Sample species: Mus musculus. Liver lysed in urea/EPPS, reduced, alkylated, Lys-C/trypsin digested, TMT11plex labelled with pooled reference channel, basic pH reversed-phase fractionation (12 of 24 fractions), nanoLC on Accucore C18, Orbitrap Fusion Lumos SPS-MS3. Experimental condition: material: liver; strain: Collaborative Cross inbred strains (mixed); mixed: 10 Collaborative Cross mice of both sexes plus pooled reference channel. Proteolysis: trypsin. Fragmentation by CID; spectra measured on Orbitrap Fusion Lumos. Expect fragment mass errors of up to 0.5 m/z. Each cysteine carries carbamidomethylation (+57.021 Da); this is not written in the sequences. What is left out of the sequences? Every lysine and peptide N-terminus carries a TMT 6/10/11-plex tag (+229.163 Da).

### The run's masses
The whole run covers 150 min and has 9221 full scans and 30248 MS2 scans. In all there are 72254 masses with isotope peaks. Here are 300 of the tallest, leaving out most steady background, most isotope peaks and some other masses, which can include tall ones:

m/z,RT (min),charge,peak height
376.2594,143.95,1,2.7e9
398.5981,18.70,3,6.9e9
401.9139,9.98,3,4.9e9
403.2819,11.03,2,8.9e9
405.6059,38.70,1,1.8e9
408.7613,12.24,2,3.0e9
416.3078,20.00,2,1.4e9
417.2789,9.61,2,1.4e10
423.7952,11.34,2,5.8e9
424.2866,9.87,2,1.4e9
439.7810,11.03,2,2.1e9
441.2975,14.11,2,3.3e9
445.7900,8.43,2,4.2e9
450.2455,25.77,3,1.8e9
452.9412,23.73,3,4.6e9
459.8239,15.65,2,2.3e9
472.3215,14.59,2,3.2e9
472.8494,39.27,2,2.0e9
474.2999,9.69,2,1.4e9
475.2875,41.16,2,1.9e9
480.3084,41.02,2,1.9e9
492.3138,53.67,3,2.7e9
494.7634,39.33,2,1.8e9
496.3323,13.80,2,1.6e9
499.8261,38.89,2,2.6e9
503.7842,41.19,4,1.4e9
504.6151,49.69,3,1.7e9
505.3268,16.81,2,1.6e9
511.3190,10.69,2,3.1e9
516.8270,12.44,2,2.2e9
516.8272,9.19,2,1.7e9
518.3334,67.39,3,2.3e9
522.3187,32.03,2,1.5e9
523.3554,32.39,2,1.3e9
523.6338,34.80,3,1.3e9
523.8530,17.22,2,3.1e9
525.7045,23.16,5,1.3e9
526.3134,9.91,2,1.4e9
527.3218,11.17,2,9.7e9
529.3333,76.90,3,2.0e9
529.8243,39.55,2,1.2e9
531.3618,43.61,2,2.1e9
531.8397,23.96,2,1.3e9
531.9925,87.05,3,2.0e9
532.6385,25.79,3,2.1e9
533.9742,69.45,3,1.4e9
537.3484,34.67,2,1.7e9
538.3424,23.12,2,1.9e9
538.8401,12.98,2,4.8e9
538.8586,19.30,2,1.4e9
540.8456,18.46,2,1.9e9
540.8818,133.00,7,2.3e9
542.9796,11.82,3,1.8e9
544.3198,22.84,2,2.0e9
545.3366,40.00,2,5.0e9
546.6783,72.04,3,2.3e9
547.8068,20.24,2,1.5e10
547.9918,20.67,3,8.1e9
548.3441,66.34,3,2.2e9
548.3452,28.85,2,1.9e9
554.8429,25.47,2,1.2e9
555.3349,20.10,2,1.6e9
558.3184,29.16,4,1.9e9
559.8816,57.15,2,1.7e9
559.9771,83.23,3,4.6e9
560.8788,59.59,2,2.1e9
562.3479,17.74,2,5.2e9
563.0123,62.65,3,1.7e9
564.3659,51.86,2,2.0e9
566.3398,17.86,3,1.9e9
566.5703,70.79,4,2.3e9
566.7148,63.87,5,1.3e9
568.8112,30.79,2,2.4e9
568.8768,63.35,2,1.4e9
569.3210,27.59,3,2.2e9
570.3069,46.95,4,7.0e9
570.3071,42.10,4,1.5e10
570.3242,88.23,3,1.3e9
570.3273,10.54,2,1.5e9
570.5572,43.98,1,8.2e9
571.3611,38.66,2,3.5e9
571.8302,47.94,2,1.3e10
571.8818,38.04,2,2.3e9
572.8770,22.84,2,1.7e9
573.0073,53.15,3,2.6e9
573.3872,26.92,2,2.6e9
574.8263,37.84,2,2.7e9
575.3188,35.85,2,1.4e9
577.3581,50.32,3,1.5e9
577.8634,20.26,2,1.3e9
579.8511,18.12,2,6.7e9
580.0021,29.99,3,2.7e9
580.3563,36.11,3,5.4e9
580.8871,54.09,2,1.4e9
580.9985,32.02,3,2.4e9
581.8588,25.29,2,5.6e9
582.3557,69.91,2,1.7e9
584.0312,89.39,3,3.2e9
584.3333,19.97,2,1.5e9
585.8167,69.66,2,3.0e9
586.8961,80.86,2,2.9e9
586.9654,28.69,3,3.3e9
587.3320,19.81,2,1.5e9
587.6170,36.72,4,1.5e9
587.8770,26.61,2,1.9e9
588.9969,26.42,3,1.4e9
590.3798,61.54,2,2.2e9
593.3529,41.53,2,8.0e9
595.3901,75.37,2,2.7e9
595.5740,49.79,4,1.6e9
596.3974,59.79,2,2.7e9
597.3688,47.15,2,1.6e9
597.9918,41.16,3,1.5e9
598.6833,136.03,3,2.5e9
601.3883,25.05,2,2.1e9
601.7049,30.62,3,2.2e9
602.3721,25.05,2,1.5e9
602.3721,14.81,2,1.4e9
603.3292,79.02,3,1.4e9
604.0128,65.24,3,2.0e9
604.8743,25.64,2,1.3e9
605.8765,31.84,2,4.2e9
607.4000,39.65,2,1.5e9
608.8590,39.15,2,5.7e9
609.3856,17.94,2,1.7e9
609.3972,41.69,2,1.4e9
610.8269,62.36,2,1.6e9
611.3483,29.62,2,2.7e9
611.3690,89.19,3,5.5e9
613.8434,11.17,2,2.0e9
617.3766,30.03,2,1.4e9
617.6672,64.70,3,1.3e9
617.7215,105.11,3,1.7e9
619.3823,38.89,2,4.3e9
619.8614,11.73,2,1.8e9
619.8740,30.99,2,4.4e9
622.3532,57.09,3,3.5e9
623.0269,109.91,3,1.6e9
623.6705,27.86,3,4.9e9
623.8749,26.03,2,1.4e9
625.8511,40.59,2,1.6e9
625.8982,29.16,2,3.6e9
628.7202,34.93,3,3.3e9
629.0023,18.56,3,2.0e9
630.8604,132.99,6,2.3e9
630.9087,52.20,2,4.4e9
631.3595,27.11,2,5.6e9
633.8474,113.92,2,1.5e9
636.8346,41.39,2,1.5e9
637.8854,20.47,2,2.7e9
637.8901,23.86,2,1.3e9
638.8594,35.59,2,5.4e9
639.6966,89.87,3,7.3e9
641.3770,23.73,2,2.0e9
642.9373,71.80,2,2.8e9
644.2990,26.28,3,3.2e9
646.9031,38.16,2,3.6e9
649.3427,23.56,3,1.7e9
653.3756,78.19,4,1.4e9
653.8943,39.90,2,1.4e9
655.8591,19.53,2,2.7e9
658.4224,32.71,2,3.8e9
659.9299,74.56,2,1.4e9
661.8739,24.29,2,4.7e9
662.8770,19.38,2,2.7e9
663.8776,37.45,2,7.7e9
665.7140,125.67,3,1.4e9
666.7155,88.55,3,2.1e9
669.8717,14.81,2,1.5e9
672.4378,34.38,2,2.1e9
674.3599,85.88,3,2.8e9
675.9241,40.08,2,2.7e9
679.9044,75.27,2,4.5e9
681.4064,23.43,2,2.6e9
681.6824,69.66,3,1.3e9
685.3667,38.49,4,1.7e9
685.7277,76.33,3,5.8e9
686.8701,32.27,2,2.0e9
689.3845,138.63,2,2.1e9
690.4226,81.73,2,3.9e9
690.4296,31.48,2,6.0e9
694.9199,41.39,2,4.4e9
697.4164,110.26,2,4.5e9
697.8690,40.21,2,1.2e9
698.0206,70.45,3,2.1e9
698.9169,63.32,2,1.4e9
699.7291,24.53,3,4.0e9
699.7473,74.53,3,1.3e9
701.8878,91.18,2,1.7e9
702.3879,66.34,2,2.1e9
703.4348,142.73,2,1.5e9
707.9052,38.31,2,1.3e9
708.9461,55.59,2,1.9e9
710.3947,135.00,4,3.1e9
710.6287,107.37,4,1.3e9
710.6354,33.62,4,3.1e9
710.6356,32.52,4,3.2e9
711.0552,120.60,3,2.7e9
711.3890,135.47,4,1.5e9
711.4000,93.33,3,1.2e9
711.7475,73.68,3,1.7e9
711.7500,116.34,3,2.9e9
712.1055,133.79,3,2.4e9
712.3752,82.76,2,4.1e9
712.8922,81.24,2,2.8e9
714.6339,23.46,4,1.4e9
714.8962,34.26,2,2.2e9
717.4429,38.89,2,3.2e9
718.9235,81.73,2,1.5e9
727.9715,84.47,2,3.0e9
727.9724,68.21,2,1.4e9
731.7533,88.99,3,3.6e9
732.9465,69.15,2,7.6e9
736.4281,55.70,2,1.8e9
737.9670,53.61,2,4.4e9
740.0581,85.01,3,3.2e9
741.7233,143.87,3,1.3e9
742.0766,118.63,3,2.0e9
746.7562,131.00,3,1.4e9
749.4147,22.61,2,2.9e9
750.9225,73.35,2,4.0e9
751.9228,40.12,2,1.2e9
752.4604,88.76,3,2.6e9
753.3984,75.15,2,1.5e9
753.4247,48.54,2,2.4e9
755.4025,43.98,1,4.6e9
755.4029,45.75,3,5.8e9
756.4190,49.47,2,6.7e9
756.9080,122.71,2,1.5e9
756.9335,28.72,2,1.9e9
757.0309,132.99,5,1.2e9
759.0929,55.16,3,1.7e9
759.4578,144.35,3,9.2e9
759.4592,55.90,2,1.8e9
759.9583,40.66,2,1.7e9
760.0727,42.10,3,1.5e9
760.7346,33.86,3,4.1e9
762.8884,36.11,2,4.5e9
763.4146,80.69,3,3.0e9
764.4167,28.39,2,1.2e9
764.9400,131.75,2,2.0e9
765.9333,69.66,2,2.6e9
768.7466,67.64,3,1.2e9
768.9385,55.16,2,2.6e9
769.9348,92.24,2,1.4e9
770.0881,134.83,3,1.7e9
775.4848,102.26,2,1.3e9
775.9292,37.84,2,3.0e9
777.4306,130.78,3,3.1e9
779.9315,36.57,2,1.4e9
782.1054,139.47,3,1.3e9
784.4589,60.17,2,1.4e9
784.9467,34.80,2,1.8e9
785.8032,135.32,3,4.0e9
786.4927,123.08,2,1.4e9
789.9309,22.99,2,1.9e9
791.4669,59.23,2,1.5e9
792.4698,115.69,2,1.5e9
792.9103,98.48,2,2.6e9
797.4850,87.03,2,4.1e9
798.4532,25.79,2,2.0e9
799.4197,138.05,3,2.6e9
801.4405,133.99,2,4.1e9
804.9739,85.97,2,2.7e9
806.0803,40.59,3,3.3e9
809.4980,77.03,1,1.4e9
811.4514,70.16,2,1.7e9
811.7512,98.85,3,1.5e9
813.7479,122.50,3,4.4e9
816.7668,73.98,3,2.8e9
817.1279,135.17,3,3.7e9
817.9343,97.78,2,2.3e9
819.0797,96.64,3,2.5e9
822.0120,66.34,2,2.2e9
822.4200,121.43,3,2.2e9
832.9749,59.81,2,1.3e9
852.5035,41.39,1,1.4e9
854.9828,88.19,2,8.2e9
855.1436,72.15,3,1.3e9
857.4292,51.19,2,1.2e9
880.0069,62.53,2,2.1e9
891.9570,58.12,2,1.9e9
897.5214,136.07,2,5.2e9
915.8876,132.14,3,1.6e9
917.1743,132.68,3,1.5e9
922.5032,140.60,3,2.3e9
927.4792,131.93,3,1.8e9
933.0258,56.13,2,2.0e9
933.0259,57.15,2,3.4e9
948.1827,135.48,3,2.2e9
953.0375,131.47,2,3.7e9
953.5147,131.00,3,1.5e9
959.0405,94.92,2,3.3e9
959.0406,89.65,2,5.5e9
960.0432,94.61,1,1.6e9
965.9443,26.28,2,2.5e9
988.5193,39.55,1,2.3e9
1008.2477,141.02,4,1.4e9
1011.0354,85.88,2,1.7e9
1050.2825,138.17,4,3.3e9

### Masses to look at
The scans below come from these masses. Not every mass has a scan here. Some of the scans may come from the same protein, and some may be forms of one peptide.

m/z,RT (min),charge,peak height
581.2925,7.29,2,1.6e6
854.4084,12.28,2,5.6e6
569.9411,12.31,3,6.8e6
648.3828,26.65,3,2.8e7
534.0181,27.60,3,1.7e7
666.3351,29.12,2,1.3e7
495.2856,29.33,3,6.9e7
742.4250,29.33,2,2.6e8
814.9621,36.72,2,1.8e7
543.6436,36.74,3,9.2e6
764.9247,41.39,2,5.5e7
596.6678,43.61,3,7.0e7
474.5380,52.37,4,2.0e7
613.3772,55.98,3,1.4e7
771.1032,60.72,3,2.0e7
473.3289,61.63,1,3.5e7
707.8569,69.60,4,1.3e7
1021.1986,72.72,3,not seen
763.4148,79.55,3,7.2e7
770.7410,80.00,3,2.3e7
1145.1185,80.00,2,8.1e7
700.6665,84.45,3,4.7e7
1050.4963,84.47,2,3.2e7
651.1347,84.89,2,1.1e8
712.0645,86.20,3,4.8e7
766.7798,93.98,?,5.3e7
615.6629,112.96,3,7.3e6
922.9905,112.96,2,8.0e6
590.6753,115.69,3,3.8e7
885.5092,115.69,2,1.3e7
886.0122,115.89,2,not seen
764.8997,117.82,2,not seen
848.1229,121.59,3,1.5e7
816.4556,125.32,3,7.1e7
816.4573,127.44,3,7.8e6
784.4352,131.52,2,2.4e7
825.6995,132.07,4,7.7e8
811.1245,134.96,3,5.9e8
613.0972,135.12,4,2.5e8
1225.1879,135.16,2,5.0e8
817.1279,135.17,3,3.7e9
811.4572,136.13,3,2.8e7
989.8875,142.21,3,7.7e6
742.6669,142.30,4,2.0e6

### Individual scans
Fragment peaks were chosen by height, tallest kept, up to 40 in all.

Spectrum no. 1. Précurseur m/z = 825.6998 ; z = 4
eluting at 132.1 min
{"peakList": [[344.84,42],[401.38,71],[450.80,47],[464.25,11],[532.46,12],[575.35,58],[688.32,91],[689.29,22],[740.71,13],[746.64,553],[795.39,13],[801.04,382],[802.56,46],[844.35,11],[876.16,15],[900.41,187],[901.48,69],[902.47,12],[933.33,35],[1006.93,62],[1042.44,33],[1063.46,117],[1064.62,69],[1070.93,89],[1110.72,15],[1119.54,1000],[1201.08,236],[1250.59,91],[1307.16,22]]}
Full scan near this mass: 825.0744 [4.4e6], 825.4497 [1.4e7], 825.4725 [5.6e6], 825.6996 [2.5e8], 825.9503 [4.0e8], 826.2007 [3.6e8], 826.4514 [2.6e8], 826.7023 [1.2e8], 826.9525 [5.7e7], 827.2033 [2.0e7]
Ions assigned: b4²⁺ (344.84), b5²⁺ (401.38), b6²⁺ (450.80), b3 (575.35), b4 (688.32), b4 13C (689.29), b6 (900.41), b6 13C (901.48), b7 (1063.46), b7 13C (1064.62)
Peptide call: GCQLLVYPGAFNLTTGPAHWELLQRAR selected as M+2
Confidence in the match: 55%

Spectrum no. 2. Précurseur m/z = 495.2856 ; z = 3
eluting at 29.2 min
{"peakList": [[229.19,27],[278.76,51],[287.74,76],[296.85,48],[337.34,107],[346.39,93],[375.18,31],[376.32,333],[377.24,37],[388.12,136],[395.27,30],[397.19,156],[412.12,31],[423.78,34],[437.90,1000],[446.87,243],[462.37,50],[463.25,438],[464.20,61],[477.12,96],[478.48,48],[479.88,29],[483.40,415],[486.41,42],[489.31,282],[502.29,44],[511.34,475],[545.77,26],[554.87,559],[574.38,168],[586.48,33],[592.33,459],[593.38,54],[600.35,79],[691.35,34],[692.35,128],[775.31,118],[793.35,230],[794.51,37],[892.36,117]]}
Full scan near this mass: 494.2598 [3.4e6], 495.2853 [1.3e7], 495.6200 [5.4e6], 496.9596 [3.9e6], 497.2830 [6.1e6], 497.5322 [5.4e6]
Ions assigned: y4-H2O²⁺ (337.34), y4²⁺ (346.39), y1 (376.32), y1 13C (377.24), b5²⁺ or y5²⁺ (397.19), b6-H2O²⁺ (437.90), b6²⁺ (446.87), y2 (463.25), y2 13C (464.20), y6²⁺ (478.48), precursor-H2O³⁺ (489.31), b7-H2O²⁺ (502.29), b7²⁺ (511.34), b8-H2O²⁺ (545.77), b8²⁺ (554.87), y3-H2O (574.38), y3 (592.33), y3 13C (593.38), y4 (691.35), b4 (692.35), b5-H2O or y5-NH3 (775.31), b5 (793.35), b5 13C (794.51), b6 (892.36)
Peptide call: ADLYTVESK
Confidence in the match: 99%

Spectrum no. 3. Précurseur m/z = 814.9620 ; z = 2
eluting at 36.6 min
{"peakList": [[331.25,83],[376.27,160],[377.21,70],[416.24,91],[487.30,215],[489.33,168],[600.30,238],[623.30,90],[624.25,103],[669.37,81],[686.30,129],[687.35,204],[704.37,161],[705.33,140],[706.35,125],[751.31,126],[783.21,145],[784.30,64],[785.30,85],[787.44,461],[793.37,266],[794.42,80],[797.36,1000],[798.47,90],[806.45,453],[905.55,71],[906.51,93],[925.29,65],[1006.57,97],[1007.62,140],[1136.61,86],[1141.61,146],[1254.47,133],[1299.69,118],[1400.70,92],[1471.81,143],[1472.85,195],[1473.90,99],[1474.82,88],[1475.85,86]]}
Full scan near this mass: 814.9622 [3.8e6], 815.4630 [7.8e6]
Ions assigned: b1 (331.25), y1 (376.27), y2 (489.33), y3-H2O (600.30), b3 (623.30), y4-H2O (687.35), b5-H2O (793.37), b5-H2O 13C (794.42), y6 (905.55), b6-H2O (906.51), y7 (1006.57)
Peptide call: TYETSLSEIK
Confidence in the match: 99%

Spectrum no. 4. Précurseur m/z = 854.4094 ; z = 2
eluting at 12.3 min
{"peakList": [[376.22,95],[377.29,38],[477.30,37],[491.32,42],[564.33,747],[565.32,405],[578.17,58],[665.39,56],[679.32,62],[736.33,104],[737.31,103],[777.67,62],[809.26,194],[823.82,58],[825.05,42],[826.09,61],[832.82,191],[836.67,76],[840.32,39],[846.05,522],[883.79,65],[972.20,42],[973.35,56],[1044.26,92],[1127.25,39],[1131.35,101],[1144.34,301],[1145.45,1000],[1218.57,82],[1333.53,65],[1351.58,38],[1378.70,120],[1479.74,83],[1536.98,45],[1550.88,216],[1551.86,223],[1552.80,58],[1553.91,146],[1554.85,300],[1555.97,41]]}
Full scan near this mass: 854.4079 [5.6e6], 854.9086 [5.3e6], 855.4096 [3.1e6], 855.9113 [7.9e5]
Ions assigned: y1 (376.22), y2 (477.30), b2 (491.32), y3 (564.33), b3 (578.17), b4 (665.39), y4 (679.32), y5 (736.33), b8 (1144.34)
Peptide call: TCSSCFGDSTK
Confidence in the match: 99%

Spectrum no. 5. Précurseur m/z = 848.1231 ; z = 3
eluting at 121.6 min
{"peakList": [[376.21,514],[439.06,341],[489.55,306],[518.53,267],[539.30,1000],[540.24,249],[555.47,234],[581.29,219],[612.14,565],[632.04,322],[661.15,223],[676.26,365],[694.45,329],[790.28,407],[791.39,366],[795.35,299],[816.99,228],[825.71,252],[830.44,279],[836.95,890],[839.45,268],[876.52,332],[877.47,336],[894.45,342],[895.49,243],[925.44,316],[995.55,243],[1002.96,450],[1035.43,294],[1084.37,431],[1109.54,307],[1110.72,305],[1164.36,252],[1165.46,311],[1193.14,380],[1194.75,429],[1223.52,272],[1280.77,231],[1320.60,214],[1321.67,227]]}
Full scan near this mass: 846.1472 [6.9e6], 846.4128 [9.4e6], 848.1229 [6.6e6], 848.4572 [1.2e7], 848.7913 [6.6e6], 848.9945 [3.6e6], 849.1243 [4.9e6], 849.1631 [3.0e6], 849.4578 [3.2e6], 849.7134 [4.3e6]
Ions assigned: y1 (376.21), y6²⁺ (518.53), y2 (539.30), y2 13C (540.24), b8²⁺ (555.47), b3 (581.29), b9²⁺ (612.14), y9²⁺ (661.15), y3 (676.26), b4 (694.45), y4 (790.28), b5 (795.35), b6 (894.45), b6 13C (895.49), b7 (995.55), b16²⁺ (1002.96), y6 (1035.43), b17²⁺ (1084.37), b8 (1109.54), y7 (1164.36), y9 (1320.60)
Peptide call: FGFLTVTNLGVENMNHYK
Confidence in the match: 99%

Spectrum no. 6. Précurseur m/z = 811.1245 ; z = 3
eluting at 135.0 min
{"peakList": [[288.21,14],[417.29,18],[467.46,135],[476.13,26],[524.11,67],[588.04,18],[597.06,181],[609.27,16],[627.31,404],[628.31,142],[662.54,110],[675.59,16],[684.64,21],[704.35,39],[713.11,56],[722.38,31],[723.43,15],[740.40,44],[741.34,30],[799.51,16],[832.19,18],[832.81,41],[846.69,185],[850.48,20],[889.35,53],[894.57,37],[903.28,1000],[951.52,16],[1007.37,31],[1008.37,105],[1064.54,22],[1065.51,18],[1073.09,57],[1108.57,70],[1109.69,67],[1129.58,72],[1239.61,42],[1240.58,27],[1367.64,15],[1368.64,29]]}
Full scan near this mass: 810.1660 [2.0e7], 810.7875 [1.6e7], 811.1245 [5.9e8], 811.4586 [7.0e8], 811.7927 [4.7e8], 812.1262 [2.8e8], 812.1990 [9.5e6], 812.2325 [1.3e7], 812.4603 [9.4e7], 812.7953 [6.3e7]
Ions assigned: b6-H2O²⁺ (467.46), b6²⁺ (476.13), b8²⁺ (597.06), y5 (627.31), y5 13C (628.31), b9²⁺ (662.54), y12²⁺ (684.64), b10²⁺ (713.11), y6 (740.40), b13²⁺ or y15-H2O²⁺ (846.69), b5 (850.48), b14²⁺ (903.28), b6 (951.52), b16²⁺ (1008.37), b7 (1064.54), b7 13C (1065.51), y10 (1108.57), b18²⁺ (1129.58), y11 (1239.61), y11 13C (1240.58), y12 (1367.64)
Peptide call: HEIIQTLQMTD(-18.01)GLIPLEIR
Confidence in the match: 75%
Next best: HEIIQTLQMT(-18.01)DGLIPLEIR (confidence 10%)

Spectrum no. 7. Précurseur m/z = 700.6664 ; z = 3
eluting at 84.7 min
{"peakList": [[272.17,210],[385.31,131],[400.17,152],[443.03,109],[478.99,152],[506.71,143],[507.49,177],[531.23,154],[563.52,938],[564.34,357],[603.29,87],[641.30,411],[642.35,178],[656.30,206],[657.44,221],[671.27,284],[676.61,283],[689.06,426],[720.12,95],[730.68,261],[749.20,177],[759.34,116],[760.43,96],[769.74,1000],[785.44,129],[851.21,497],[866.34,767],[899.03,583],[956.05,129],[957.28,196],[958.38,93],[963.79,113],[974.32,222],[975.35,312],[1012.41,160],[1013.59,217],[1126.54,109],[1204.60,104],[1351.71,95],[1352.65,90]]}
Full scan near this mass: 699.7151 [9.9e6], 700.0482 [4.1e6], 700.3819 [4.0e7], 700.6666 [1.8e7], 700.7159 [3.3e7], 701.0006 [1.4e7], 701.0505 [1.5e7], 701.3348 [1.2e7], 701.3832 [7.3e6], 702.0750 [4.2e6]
Ions assigned: y2 (272.17), y3 (400.17), y7²⁺ (506.71), b5 (641.30), b5 13C (642.35), b11²⁺ (676.61), y11²⁺ (730.68), y5 (749.20), b12²⁺ (769.74), b13²⁺ (851.21), b15²⁺ (963.79), b10 (1204.60), b11 (1351.71), b11 13C (1352.65)
Peptide call: PGDAAPMGYDFWYQPR
Confidence in the match: 90%

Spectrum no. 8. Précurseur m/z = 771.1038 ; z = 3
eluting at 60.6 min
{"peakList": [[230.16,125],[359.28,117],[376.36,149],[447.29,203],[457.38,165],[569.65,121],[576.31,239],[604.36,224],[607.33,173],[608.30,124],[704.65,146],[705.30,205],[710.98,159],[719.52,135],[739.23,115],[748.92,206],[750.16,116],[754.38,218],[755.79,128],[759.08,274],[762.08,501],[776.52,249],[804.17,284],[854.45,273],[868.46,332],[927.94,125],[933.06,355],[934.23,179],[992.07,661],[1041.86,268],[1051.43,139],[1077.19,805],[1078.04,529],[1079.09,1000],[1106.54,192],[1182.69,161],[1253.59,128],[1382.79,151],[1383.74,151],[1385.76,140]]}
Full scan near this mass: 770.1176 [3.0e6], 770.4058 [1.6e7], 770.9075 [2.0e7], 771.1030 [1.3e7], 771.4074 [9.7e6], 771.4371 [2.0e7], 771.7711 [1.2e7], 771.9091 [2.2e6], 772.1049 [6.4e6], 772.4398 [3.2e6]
Ions assigned: y1-NH3 (359.28), y1 (376.36), y2 (447.29), b3 (457.38), y3 (576.31), b4 (604.36), y4 or b5 (705.30), b9²⁺ (710.98), y9²⁺ (754.38), y5 (776.52), y10²⁺ or b11²⁺ (804.17), y11²⁺ (854.45), b12²⁺ (868.46), y12²⁺ (927.94), b13²⁺ (933.06), y14²⁺ (992.07)
Peptide call: VGAFTVVCKDAEEAK
Confidence in the match: 99%

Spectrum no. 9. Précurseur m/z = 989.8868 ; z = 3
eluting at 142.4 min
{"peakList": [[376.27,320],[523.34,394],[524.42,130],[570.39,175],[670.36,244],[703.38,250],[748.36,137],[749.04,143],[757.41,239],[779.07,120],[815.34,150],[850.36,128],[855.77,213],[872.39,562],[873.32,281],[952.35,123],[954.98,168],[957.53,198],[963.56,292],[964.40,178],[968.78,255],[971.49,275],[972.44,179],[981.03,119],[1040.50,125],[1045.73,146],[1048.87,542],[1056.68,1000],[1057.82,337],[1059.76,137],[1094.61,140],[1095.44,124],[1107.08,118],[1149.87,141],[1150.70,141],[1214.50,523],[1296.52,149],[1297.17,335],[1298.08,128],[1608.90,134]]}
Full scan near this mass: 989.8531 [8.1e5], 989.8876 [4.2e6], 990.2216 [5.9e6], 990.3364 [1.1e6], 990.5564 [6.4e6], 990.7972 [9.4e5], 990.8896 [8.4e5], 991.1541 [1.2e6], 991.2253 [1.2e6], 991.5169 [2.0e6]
Ions assigned: y1 (376.27), y2 (523.34), y2 13C (524.42), b4-H2O (570.39), y3 (670.36), b15²⁺ (748.36), y4 (757.41), b7 (815.34), b17²⁺ (855.77), y5 (872.39), y5 13C (873.32), b19-H2O²⁺ or b19-NH3²⁺ (954.98), a9 (957.53), b19²⁺ (963.56), y6 (971.49), y6 13C (972.44), y18²⁺ or b21²⁺ (1048.87), b10 (1056.68), b10 13C (1057.82), b23²⁺ (1149.87), b24-H2O²⁺ (1214.50), b25²⁺ (1297.17), b16 (1608.90)
Peptide call: IGTSGGIGIAPGSVVITDTAVDSFFK
Confidence in the match: 90%

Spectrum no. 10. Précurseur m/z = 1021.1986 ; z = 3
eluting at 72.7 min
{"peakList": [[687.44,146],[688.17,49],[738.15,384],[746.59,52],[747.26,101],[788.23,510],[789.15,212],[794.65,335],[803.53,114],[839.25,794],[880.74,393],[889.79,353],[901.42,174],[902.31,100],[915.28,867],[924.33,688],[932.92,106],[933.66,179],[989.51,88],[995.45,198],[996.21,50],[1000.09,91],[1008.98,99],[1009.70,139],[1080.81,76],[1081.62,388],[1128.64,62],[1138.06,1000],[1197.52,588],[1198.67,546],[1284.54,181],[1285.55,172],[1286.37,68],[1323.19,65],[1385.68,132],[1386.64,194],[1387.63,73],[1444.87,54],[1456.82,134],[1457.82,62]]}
Ions assigned: b12²⁺ (747.26), y8 (788.23), y8 13C (789.15), b13²⁺ (803.53), b14²⁺ (839.25), b15²⁺ (889.79), y9 (901.42), y9 13C (902.31), b16²⁺ (932.92), b7 (995.45), b20-H2O²⁺ (1128.64), b20²⁺ (1138.06), y12 (1197.52), y12 13C (1198.67), y13 (1284.54), y13 13C (1285.55), y14 (1385.68), b26²⁺ (1386.64)
Peptide call: GEHTQNVPLSVTLATSPAQLPSADGADR
Confidence in the match: 90%

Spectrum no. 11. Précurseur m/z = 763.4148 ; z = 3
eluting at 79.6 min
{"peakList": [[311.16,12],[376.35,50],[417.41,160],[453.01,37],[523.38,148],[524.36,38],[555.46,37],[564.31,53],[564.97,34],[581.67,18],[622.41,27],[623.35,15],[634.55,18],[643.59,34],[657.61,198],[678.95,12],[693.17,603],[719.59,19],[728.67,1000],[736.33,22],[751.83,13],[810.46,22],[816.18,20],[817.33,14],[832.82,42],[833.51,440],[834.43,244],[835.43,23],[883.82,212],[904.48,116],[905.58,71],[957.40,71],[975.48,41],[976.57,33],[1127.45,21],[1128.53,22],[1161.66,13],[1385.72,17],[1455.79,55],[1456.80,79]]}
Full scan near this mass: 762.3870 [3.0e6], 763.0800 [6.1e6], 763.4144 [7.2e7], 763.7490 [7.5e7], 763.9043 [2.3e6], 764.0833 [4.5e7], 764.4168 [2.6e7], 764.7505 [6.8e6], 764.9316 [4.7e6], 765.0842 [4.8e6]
Ions assigned: y1 (376.35), y5²⁺ (417.41), y6²⁺ (453.01), y2 (523.38), y2 13C (524.36), b8-H2O²⁺ (555.46), b8²⁺ (564.31), y3 (622.41), b9²⁺ (657.61), b10²⁺ (693.17), b11²⁺ (728.67), y4 (736.33), b5 (810.46), y5 (833.51), y5 13C (834.43), b14²⁺ (883.82), y6 or y14²⁺ (904.48), y7 (975.48), y7 13C (976.57), b8 (1127.45), y8 (1161.66), b11 (1455.79)
Peptide call: HNVMVSTEWAAPNVFK
Confidence in the match: 99%

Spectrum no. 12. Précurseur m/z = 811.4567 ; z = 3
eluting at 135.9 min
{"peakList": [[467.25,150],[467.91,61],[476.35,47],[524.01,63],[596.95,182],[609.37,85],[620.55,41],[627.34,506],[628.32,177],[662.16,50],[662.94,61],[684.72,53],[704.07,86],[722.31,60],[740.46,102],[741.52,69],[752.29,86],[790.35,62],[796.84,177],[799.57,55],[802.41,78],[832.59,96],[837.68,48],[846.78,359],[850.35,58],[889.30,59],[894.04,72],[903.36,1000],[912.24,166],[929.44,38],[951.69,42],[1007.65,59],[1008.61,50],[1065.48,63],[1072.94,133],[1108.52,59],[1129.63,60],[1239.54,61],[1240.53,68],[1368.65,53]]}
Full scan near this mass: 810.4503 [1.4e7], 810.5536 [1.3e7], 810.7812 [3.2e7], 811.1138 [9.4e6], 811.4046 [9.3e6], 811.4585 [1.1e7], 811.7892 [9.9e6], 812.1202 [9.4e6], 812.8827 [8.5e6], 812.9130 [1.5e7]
Ions assigned: nothing assigned
Peptide call: unidentified

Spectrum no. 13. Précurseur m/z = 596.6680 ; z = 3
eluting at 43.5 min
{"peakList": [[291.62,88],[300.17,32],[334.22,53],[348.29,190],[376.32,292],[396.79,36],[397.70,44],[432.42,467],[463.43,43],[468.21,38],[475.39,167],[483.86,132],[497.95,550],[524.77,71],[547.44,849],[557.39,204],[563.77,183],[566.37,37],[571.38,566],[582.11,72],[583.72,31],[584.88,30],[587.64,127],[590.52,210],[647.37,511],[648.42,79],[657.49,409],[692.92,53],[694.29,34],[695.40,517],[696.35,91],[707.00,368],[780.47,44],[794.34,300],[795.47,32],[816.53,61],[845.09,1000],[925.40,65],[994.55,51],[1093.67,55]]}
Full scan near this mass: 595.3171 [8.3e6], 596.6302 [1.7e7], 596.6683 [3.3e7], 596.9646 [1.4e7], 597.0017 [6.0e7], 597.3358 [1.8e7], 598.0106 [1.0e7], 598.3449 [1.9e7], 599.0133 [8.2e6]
Ions assigned: b3²⁺ (291.62), b4²⁺ (348.29), y1 (376.32), b5²⁺ (396.79), y5²⁺ (397.70), b6²⁺ (432.42), y6²⁺ (463.43), b2 (468.21), y2 (475.39), b7²⁺ (497.95), y8²⁺ (547.44), b8²⁺ (571.38), b3 (582.11), y3 (590.52), y4 (647.37), y4 13C (648.42), b10²⁺ (657.49), b4 (695.40), b4 13C (696.35), b11²⁺ (707.00), y5 (794.34), y5 13C (795.47), y6 (925.40), b7 (994.55), y8 (1093.67)
Peptide call: THNLPAMFGDVK
Confidence in the match: 99%

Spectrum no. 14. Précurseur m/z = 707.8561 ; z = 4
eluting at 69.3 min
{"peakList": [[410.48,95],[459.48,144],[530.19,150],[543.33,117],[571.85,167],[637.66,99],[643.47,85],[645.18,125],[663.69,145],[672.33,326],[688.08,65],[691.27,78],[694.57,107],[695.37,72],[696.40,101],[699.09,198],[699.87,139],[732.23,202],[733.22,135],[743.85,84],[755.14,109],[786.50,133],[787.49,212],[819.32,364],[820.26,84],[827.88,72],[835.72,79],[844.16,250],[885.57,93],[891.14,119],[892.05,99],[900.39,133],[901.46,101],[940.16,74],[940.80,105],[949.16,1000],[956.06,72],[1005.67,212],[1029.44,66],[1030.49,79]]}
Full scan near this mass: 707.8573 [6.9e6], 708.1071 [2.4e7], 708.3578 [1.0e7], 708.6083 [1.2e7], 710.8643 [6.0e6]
Ions assigned: y4 (530.19), b3 (543.33), y17³⁺ (643.47), y5 (645.18), b4 (672.33), y6 (732.23), y13²⁺ (743.85), b5 (786.50), y14²⁺ (787.49), y7 (819.32), y7 13C (820.26), b13²⁺ (827.88), y15²⁺ (844.16), y16²⁺ (900.39), b15-H2O²⁺ (940.16), b15²⁺ (949.16), b16²⁺ (1005.67), y9-NH3 (1030.49)
Peptide call: SLLENDQLLSHSSQDLSSDAFHR
Confidence in the match: 99%

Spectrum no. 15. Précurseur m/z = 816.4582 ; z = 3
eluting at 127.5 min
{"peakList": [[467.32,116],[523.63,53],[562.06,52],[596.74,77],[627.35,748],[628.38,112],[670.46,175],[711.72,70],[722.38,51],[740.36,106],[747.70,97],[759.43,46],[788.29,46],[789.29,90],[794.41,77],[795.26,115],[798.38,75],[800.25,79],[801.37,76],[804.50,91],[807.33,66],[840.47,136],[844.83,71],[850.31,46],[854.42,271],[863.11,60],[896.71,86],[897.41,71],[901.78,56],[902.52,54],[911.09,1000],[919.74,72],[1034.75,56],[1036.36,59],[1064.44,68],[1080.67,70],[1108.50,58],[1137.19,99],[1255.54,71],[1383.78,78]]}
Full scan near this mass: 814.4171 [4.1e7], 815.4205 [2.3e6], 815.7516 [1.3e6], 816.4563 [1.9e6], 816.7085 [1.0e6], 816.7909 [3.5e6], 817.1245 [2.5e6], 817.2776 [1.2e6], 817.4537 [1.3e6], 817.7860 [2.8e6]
Ions assigned: b6-H2O²⁺ (467.32), b8²⁺ (596.74), y5 (627.35), b9²⁺ (670.46), b10²⁺ (711.72), y6 (740.36), b12-NH3²⁺ or b12-H2O²⁺ (789.29), b5 (850.31), b13²⁺ or y15-H2O²⁺ (854.42), b14²⁺ (911.09), b7 (1064.44), b17²⁺ (1080.67), y10 (1108.50), b18²⁺ (1137.19), y11 (1255.54), y12 (1383.78)
Peptide call: HEIIQTLQM(+15.99)T(-18.01)DGLIPLEIR
Confidence in the match: 65%
Next best: HEIIQTLQM(+15.99)TD(-18.01)GLIPLEIR (confidence 25%)

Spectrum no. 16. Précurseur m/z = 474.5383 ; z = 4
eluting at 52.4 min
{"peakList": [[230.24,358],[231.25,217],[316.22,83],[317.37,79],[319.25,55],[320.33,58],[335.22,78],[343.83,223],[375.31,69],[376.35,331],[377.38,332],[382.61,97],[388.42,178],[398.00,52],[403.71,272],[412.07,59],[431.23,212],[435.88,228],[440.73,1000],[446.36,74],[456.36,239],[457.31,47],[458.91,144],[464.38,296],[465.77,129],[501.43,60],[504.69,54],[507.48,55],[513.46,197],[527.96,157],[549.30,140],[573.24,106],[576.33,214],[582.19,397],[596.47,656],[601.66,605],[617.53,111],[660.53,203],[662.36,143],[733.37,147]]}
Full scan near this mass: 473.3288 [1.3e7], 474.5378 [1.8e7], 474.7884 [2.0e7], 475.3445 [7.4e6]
Ions assigned: y1 (376.35), y8³⁺ (388.42), b6²⁺ (435.88), b10³⁺ (440.73), y7²⁺ (513.46), b8²⁺ (527.96), b3 (549.30), y3 (576.33), y8²⁺ (582.19), b9²⁺ (596.47), y9²⁺ (617.53), b10²⁺ (660.53), b4 (662.36), b5 (733.37)
Peptide call: VGYLAHAIHQVTK
Confidence in the match: 99%

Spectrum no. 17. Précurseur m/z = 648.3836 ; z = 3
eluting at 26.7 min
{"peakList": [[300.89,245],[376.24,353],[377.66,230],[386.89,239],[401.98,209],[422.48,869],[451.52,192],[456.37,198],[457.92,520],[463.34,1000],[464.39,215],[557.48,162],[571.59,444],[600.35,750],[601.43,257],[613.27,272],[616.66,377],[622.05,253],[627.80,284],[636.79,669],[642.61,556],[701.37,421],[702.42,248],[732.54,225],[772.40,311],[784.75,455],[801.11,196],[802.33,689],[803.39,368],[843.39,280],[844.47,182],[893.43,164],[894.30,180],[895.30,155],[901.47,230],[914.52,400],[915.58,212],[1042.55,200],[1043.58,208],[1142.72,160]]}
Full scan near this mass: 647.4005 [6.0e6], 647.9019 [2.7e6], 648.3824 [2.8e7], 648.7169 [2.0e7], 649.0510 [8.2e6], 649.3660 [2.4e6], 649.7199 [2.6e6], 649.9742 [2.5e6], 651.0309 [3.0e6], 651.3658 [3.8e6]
Ions assigned: y3²⁺ (300.89), y1 (376.24), b5²⁺ (386.89), y5²⁺ (401.98), y6²⁺ (451.52), b2 (456.37), b7²⁺ (457.92), y2 (463.34), y2 13C (464.39), b3 (557.48), b9²⁺ (571.59), y3 (600.35), y3 13C (601.43), b10²⁺ (622.05), precursor-H2O³⁺ (642.61), y4 (701.37), y4 13C (702.42), b5 (772.40), b13²⁺ (784.75), y13²⁺ (801.11), y5 (802.33), y5 13C (803.39), b6 (843.39), b6 13C (844.47), y6 (901.47), b7 (914.52), b7 13C (915.58), b8 (1042.55)
Peptide call: LITSQAAQVTTHSK
Confidence in the match: 99%

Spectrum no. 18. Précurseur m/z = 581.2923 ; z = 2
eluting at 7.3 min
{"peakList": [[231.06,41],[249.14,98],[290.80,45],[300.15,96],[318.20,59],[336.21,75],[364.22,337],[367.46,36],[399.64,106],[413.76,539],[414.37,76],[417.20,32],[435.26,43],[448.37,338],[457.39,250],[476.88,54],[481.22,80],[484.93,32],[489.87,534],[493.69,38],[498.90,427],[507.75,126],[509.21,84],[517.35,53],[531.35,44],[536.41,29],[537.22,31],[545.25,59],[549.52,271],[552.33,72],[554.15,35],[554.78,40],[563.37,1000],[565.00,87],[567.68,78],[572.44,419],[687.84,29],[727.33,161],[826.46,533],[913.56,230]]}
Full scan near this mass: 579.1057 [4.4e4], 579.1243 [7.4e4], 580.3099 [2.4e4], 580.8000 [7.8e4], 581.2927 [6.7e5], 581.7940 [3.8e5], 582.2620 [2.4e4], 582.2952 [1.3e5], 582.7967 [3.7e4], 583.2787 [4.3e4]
Ions assigned: y2-H2O (231.06), y2 (249.14), y3-H2O (318.20), y3 (336.21), b4²⁺ (364.22), b5²⁺ (413.76), y4-H2O (417.20), y4 (435.26), b6²⁺ (457.39), b2 (481.22), b7²⁺ (507.75), a3 (552.33), b3-NH3 (563.37), precursor-H2O²⁺ (572.44), b4 (727.33), b5 (826.46), b6 (913.56)
Peptide call: HNVM(+15.99)VSTE
Confidence in the match: 99%

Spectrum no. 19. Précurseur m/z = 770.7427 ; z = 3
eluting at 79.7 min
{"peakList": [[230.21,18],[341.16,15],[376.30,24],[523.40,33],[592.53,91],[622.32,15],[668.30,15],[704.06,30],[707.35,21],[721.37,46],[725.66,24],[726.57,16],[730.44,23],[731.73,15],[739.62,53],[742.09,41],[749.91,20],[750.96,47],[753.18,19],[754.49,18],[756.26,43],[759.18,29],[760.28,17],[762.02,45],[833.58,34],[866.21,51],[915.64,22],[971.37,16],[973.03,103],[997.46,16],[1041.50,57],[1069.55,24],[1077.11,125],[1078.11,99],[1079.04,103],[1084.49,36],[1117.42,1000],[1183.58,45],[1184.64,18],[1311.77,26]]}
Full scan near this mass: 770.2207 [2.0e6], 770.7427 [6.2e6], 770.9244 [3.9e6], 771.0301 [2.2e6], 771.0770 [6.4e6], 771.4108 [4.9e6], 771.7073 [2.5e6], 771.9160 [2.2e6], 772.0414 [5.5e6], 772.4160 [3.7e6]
Ions assigned: nothing assigned
Peptide call: not identified

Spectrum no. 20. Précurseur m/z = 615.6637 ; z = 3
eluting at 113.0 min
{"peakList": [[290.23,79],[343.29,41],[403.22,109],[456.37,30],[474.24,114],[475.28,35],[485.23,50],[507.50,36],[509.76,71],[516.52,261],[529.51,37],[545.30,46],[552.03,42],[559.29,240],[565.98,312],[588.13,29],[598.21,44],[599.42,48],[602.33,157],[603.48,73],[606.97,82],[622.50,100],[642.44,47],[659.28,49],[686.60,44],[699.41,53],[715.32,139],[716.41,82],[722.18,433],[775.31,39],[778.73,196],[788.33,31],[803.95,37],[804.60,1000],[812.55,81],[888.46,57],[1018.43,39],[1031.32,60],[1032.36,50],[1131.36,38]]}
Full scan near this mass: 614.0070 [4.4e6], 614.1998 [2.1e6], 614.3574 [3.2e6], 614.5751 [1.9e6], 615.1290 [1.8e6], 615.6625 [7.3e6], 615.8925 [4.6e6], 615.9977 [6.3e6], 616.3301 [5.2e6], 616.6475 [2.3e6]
Ions assigned: y2 (290.23), b1 (343.29), y3 (403.22), y4 (474.24), y4 13C (475.28), b7²⁺ (516.52), y9²⁺ (529.51), b8²⁺ (565.98), y5 (602.33), y5 13C (603.48), b9²⁺ (622.50), b4-NH3 (642.44), b10²⁺ (686.60), y6 (715.32), y6 13C (716.41), b11²⁺ (722.18), b12²⁺ (778.73), b5 (788.33), a6 (888.46), b7 (1031.32), b7 13C (1032.36)
Peptide call: LQGMEQDVLQAIDR
Confidence in the match: 90%

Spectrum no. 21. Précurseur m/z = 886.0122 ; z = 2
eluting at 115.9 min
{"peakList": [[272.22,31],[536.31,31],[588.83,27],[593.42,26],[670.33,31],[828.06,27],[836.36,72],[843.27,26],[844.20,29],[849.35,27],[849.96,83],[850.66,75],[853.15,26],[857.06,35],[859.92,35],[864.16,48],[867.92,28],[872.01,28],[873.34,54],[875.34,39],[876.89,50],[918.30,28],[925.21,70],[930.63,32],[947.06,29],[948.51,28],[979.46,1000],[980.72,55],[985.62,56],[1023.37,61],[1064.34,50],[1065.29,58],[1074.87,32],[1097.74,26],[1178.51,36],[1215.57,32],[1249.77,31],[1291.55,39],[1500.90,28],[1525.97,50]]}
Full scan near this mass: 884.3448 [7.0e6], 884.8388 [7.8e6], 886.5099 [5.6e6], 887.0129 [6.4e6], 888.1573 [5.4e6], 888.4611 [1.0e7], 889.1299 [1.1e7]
Ions assigned: b3 (593.42)
Peptide call: HLLLGLASFVEDAR selected as M+1
Confidence in the match: 55%
Next best: ISASSPRVVGDARAR (confidence 15%)

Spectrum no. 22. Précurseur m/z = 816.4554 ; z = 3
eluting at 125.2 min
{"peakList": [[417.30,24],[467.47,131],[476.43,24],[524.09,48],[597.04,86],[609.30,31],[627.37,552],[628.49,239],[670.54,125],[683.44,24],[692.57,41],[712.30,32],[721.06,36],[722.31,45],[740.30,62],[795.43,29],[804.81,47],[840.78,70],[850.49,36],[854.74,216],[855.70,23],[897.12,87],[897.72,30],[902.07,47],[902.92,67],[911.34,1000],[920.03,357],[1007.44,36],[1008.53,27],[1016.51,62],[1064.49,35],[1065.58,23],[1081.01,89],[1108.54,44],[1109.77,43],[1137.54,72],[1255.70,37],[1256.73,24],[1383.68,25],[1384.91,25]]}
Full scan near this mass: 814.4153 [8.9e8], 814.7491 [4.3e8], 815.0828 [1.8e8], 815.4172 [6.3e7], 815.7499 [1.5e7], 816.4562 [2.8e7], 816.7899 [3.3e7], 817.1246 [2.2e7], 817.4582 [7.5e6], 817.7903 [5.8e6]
Ions assigned: y3 (417.30), b6-H2O²⁺ (467.47), b6²⁺ (476.43), b8²⁺ (597.04), y5 (627.37), b9²⁺ (670.54), y12-H2O²⁺ (683.44), y12²⁺ (692.57), b10²⁺ (721.06), b5 (850.49), b13²⁺ or y15-H2O²⁺ (854.74), b14-H2O²⁺ (902.07), b14²⁺ (911.34), y16²⁺ (920.03), y9 (1007.44), y9 13C (1008.53), b7 (1064.49), b7 13C (1065.58), b17²⁺ (1081.01), y10 (1108.54), y11 (1255.70), y11 13C (1256.73), y12 (1383.68)
Peptide call: HEIIQTLQM(+15.99)TD(-18.01)GLIPLEIR
Confidence in the match: 45%
Next best: HEIIQTLQM(+15.99)T(-18.01)DGLIPLEIR (confidence 40%)

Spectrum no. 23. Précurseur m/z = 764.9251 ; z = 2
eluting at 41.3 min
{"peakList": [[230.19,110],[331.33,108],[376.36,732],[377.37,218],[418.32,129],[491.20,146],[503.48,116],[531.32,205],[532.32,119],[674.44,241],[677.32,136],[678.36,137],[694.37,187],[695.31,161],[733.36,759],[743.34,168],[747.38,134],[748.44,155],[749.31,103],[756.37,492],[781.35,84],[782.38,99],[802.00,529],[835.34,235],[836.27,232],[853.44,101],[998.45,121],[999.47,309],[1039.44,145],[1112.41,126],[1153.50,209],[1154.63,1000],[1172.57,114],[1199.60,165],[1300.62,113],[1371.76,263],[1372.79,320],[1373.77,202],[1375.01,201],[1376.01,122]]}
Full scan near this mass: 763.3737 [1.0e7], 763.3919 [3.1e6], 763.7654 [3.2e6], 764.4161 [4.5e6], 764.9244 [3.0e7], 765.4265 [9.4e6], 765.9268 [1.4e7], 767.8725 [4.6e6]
Ions assigned: b1 (331.33), y1 (376.36), y1 13C (377.37), b2 or y5²⁺ (418.32), y2 (491.20), b3 (531.32), y3 (677.32), b4 (694.37), y4 (748.44), precursor-H2O²⁺ (756.37), b5 (781.35), y5 (835.34), y6 (998.45), b8 (1153.50)
Peptide call: TSLYSAWDK
Confidence in the match: 99%

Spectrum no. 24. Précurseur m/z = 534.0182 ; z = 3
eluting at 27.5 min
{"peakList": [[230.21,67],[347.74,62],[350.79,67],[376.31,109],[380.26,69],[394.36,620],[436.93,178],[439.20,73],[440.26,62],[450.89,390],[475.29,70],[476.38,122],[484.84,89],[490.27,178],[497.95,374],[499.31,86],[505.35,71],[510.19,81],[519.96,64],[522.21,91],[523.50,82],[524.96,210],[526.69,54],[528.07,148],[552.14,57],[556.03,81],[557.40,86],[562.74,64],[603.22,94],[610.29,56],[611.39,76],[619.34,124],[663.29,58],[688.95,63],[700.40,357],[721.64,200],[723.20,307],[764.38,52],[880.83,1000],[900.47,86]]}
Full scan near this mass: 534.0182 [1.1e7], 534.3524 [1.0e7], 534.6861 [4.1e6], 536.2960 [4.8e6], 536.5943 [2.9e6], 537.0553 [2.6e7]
Ions assigned: y4²⁺ (350.79), y1 (376.31), b3²⁺ (394.36), b4²⁺ (450.89), y2 (490.27), b5²⁺ (499.31), precursor-H2O³⁺ (528.07), b6²⁺ (556.03), y3 (603.22), y4 (700.40), b4 (900.47)
Peptide call: KAEIPINK
Confidence in the match: 99%

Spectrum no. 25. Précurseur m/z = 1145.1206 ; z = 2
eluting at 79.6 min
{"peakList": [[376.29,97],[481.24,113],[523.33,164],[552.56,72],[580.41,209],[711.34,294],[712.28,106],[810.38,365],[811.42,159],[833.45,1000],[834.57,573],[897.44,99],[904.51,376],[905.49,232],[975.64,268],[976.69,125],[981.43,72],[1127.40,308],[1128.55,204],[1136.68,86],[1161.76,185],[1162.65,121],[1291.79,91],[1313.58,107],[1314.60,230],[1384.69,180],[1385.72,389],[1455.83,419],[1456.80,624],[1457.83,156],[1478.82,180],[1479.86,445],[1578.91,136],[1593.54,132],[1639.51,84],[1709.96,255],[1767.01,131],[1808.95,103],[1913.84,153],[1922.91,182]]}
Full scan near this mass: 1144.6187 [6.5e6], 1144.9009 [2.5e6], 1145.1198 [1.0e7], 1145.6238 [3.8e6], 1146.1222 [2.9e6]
Against scan 11, this peptide measures about 1.00 Da heavier. Recurring here: that scan's b5, b8, b11, y1 and y2.
Ions assigned: y1 (376.29), b2 (481.24), y2 (523.33), a3 (552.56), b3 (580.41), b4 (711.34), b4 13C (712.28), b5 (810.38), b5 13C (811.42), b6 (897.44), b7-NH3 (981.43), b8 (1127.40), b8 13C (1128.55), y9 (1291.79), b9 (1313.58), b10 (1384.69), b11 (1455.83), y11 (1479.86), y12 (1578.91), y13 (1709.96), b14 (1767.01), y14 (1808.95), b15 (1913.84), y15 (1922.91)
Peptide call: HNVMVSTEWAAPN(+0.98)VFK
Confidence in the match: 85%
Next best: HNVMVSTEWAAPNVFK selected as M+1 (confidence 5%)

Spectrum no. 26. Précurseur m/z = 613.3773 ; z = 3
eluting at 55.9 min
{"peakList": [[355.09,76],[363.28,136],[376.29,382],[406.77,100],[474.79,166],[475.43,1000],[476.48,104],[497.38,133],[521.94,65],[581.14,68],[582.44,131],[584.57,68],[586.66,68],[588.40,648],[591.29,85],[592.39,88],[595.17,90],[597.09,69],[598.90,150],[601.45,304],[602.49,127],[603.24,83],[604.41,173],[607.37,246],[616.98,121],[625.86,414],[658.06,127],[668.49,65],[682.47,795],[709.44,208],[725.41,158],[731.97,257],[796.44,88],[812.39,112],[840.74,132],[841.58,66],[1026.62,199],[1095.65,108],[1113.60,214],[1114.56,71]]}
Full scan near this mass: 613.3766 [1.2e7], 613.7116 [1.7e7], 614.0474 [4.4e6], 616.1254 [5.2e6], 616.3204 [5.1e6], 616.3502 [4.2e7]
Ions assigned: y4²⁺ (363.28), y1 (376.29), y5²⁺ (406.77), y2 (475.43), y2 13C (476.48), b3 (497.38), y7²⁺ (521.94), a4 (582.44), y3 (588.40), b4-H2O (592.39), precursor-H2O³⁺ (607.37), b10-H2O²⁺ (616.98), b10²⁺ (625.86), b11²⁺ (682.47), b5 (709.44), y4 (725.41), b12²⁺ (731.97), b6 (796.44), y5 (812.39), b8 (1026.62), b9 (1113.60), b9 13C (1114.56)
Peptide call: GPLLVSTESHLVK
Confidence in the match: 99%

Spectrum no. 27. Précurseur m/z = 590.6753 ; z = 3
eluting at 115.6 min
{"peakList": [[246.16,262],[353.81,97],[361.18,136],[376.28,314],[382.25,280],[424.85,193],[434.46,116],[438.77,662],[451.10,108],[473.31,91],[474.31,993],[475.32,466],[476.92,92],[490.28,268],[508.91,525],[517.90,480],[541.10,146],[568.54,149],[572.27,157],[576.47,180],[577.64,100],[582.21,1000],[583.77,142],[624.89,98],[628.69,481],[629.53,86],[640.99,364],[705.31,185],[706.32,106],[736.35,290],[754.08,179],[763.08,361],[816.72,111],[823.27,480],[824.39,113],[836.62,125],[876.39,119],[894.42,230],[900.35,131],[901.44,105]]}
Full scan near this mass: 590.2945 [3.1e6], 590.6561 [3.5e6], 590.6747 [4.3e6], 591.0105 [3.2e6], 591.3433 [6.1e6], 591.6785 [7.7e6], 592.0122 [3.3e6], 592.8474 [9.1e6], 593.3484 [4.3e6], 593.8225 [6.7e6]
Ions assigned: y2 (246.16), b4²⁺ (353.81), y3 (361.18), b5²⁺ (382.25), b6²⁺ (438.77), b7²⁺ (474.31), y4 (490.28), b8-H2O²⁺ (508.91), b8²⁺ (517.90), y5-NH3 (572.27), b10²⁺ (640.99), b11²⁺ (705.31), y6 (736.35), b12-H2O²⁺ (754.08), b12²⁺ (763.08), y7 (823.27), y7 13C (824.39), y8-H2O or b6 (876.39), y8 (894.42)
Peptide call: HLLLGLASFVEDAR
Confidence in the match: 99%

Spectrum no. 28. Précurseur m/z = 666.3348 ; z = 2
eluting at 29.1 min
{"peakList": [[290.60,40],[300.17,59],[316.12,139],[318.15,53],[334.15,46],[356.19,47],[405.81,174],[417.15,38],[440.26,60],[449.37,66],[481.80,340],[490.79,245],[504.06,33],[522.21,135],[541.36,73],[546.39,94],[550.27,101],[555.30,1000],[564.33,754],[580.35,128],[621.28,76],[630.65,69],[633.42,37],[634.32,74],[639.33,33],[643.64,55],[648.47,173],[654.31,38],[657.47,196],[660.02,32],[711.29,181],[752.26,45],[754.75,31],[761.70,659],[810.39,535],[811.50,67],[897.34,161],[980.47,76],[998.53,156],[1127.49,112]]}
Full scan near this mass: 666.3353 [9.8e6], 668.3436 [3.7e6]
Against scan 11, the neutral mass is about 956.57 Da lighter. The peaks in common include scan 11's b5, b8 and b8²⁺. Shifted by that mass, divided by the ion's charge: that scan's b14²⁺ to 405.81 (b5²⁺ here).
Ions assigned: y2-H2O (316.12), y2 (334.15), b4²⁺ (356.19), b5²⁺ (405.81), y3-H2O (417.15), b7-H2O²⁺ (490.79), y4 (522.21), b8-H2O²⁺ (555.30), b8²⁺ (564.33), b3 (580.35), y5 (621.28), precursor-H2O²⁺ (657.47), b4 (711.29), y6 (752.26), b5 (810.39), b5 13C (811.50), b6 (897.34), b7-H2O (980.47), b7 (998.53), b8 (1127.49)
Peptide call: HNVMVSTEW
Confidence in the match: 99%

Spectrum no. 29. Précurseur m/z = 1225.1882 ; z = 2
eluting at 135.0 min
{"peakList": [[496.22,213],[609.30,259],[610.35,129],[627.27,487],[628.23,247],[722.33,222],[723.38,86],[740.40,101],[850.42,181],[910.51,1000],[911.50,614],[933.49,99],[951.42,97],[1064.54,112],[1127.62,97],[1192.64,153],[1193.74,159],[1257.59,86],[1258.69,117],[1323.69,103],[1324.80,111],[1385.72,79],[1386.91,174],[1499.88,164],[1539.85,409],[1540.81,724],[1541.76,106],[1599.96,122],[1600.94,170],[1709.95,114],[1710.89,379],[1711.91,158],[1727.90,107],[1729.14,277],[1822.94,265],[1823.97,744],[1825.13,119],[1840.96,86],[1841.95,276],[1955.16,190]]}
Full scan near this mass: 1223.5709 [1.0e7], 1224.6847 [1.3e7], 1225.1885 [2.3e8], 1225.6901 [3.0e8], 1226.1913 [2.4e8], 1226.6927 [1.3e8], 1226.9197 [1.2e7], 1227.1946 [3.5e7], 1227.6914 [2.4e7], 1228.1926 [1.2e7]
Ions assigned: b2 (496.22), b3 (609.30), y5 (627.27), y5 13C (628.23), b4 (722.33), y6 (740.40), b5 (850.42), y8 (910.51), y8 13C (911.50), b6-H2O (933.49), b6 (951.42), b7 (1064.54), b8 (1192.64), y11 (1257.59), b9 (1323.69), y12 (1385.72), b11 (1539.85), y14 (1599.96), b13 (1709.95), y15-NH3 (1710.89), y15-NH3 13C (1711.91), y15 (1727.90), b14 (1822.94), y16-NH3 (1823.97), y16-NH3 13C (1825.13), y16 (1840.96)
Peptide call: HEIIQTLQMTDGLIPLEIR
Confidence in the match: 99%

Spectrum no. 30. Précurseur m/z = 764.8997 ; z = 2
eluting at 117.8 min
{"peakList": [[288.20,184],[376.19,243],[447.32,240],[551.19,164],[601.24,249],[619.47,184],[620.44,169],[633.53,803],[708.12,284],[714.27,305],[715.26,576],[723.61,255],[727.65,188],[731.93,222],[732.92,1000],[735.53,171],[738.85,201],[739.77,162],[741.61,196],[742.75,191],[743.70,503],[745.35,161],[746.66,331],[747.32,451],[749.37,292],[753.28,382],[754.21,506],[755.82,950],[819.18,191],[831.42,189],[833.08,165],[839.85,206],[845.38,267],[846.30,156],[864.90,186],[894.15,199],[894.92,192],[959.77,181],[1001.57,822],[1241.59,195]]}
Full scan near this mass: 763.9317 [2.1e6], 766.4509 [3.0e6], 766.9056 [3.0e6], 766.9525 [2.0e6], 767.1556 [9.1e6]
Ions assigned: nothing assigned
Peptide call: unassigned

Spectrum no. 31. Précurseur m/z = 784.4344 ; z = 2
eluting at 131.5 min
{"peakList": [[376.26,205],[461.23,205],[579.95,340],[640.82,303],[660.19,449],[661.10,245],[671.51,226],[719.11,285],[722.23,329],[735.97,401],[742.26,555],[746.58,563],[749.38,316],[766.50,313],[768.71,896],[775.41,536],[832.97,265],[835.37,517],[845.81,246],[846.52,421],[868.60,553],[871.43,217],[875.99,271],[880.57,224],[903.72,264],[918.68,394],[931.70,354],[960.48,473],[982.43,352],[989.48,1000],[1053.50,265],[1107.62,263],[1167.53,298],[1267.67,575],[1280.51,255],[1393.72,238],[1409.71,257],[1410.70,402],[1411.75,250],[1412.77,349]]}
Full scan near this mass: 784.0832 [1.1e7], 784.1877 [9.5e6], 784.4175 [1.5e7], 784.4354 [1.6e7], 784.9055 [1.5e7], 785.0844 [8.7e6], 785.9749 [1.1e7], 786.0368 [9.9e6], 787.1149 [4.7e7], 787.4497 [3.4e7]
Ions assigned: b2 (461.23), b5 (722.23), precursor-H2O²⁺ (775.41), b6 (835.37), y7 (846.52), y9 (960.48), b7 (982.43), b8 (1053.50), y10 (1107.62), b9 (1167.53), y11 (1267.67), b10 (1280.51), b11 (1393.72)
Peptide call: ACFGGLFANLIR
Confidence in the match: 99%

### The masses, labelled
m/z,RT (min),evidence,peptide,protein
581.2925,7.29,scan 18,HNVM(+15.99)VSTE,Selenbp1 (or a close relative)
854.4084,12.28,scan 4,TCSSCFGDSTK,Selenbp1 (or a close relative)
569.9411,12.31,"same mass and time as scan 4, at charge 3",TCSSCFGDSTK,Selenbp1 (or a close relative)
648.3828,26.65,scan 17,LITSQAAQVTTHSK,Mtus1
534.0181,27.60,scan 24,KAEIPINK,Mtus1
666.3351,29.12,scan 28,HNVMVSTEW,Selenbp1 (or a close relative)
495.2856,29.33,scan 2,ADLYTVESK,Nit2
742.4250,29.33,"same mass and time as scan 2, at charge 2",ADLYTVESK,Nit2
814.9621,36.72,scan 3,TYETSLSEIK,Mtus1
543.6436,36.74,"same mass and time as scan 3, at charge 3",TYETSLSEIK,Mtus1
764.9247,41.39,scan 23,TSLYSAWDK,Selenbp1
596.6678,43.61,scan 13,THNLPAMFGDVK,Upp2
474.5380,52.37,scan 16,VGYLAHAIHQVTK,Got2
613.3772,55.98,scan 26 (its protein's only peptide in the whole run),GPLLVSTESHLVK,Rrp7a (rests on one peptide)
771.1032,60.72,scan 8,VGAFTVVCKDAEEAK,Got2
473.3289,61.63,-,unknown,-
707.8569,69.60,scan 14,SLLENDQLLSHSSQDLSSDAFHR,Tfip11
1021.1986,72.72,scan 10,GEHTQNVPLSVTLATSPAQLPSADGADR,Birc6
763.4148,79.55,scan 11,HNVMVSTEWAAPNVFK,Selenbp1 (or a close relative)
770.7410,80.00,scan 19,unknown,-
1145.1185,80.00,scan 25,HNVMVSTEWAAPN(+0.98)VFK,Selenbp1 (or a close relative)
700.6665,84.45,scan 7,PGDAAPMGYDFWYQPR,Selenbp1
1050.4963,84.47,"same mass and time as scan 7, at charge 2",PGDAAPMGYDFWYQPR,Selenbp1
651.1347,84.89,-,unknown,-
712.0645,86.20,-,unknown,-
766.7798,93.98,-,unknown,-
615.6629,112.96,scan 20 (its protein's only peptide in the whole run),LQGMEQDVLQAIDR,Nckipsd (rests on one peptide)
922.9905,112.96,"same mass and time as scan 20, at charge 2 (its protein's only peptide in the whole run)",LQGMEQDVLQAIDR,Nckipsd (rests on one peptide)
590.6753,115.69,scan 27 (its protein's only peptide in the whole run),HLLLGLASFVEDAR,Cars2 (rests on one peptide)
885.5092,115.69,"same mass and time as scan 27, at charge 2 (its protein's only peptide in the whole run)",HLLLGLASFVEDAR,Cars2 (rests on one peptide)
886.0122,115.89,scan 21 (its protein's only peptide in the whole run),HLLLGLASFVEDAR selected as M+1 (uncertain),"Cars2, if the peptide is right (rests on one peptide)"
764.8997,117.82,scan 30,unknown,-
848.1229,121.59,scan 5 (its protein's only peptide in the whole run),FGFLTVTNLGVENMNHYK,Ptpn9 (rests on one peptide)
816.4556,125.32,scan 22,HEIIQTLQM(+15.99)TD(-18.01)GLIPLEIR (site uncertain),Selenbp1 (or a close relative)
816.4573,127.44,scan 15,HEIIQTLQM(+15.99)T(-18.01)DGLIPLEIR (site uncertain),Selenbp1 (or a close relative)
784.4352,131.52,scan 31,ACFGGLFANLIR,Birc6
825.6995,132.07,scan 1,GCQLLVYPGAFNLTTGPAHWELLQRAR selected as M+2 (uncertain),"Nit2, if the peptide is right"
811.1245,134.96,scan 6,HEIIQTLQMTD(-18.01)GLIPLEIR (site uncertain),Selenbp1 (or a close relative)
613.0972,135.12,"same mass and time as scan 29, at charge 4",HEIIQTLQMTDGLIPLEIR,Selenbp1 (or a close relative)
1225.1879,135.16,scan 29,HEIIQTLQMTDGLIPLEIR,Selenbp1 (or a close relative)
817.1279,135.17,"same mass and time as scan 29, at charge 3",HEIIQTLQMTDGLIPLEIR,Selenbp1 (or a close relative)
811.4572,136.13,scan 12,unknown,-
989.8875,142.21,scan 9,IGTSGGIGIAPGSVVITDTAVDSFFK,Upp2
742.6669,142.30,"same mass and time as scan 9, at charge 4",IGTSGGIGIAPGSVVITDTAVDSFFK,Upp2

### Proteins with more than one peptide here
- Scans 3, 17 and 24: 3 peptides of Microtubule-associated tumor suppressor 1 homolog (Mtus1, Q5HZI1). These scans cover residues 558-565, 574-587 and 1005-1014 of its 1210 residues.
- Scans 4, 6, 7, 11, 15, 18, 22, 23, 25, 28 and 29: 7 peptides of Methanethiol oxidase (Selenbp1, P17563). These scans cover residues 79-89, 180-211, 236-254 and 403-411 of its 472 residues. 5 of the peptides could also come from a close relative.
- Scans 8 and 16: 2 peptides of Aspartate aminotransferase, mitochondrial (Got2, P05202). These scans cover residues 288-302 and 418-430 of its 430 residues.
- Scans 9 and 13: 2 peptides of Uridine phosphorylase 2 (Upp2, Q8CGR7). These scans cover residues 49-60 and 145-170 of its 320 residues.
- Scans 10 and 31: 2 peptides of Dual E2 ubiquitin-conjugating enzyme/E3 ubiquitin-protein ligase BIRC6 (Birc6, O88738). These scans cover residues 363-390 and 2914-2925 of its 4882 residues.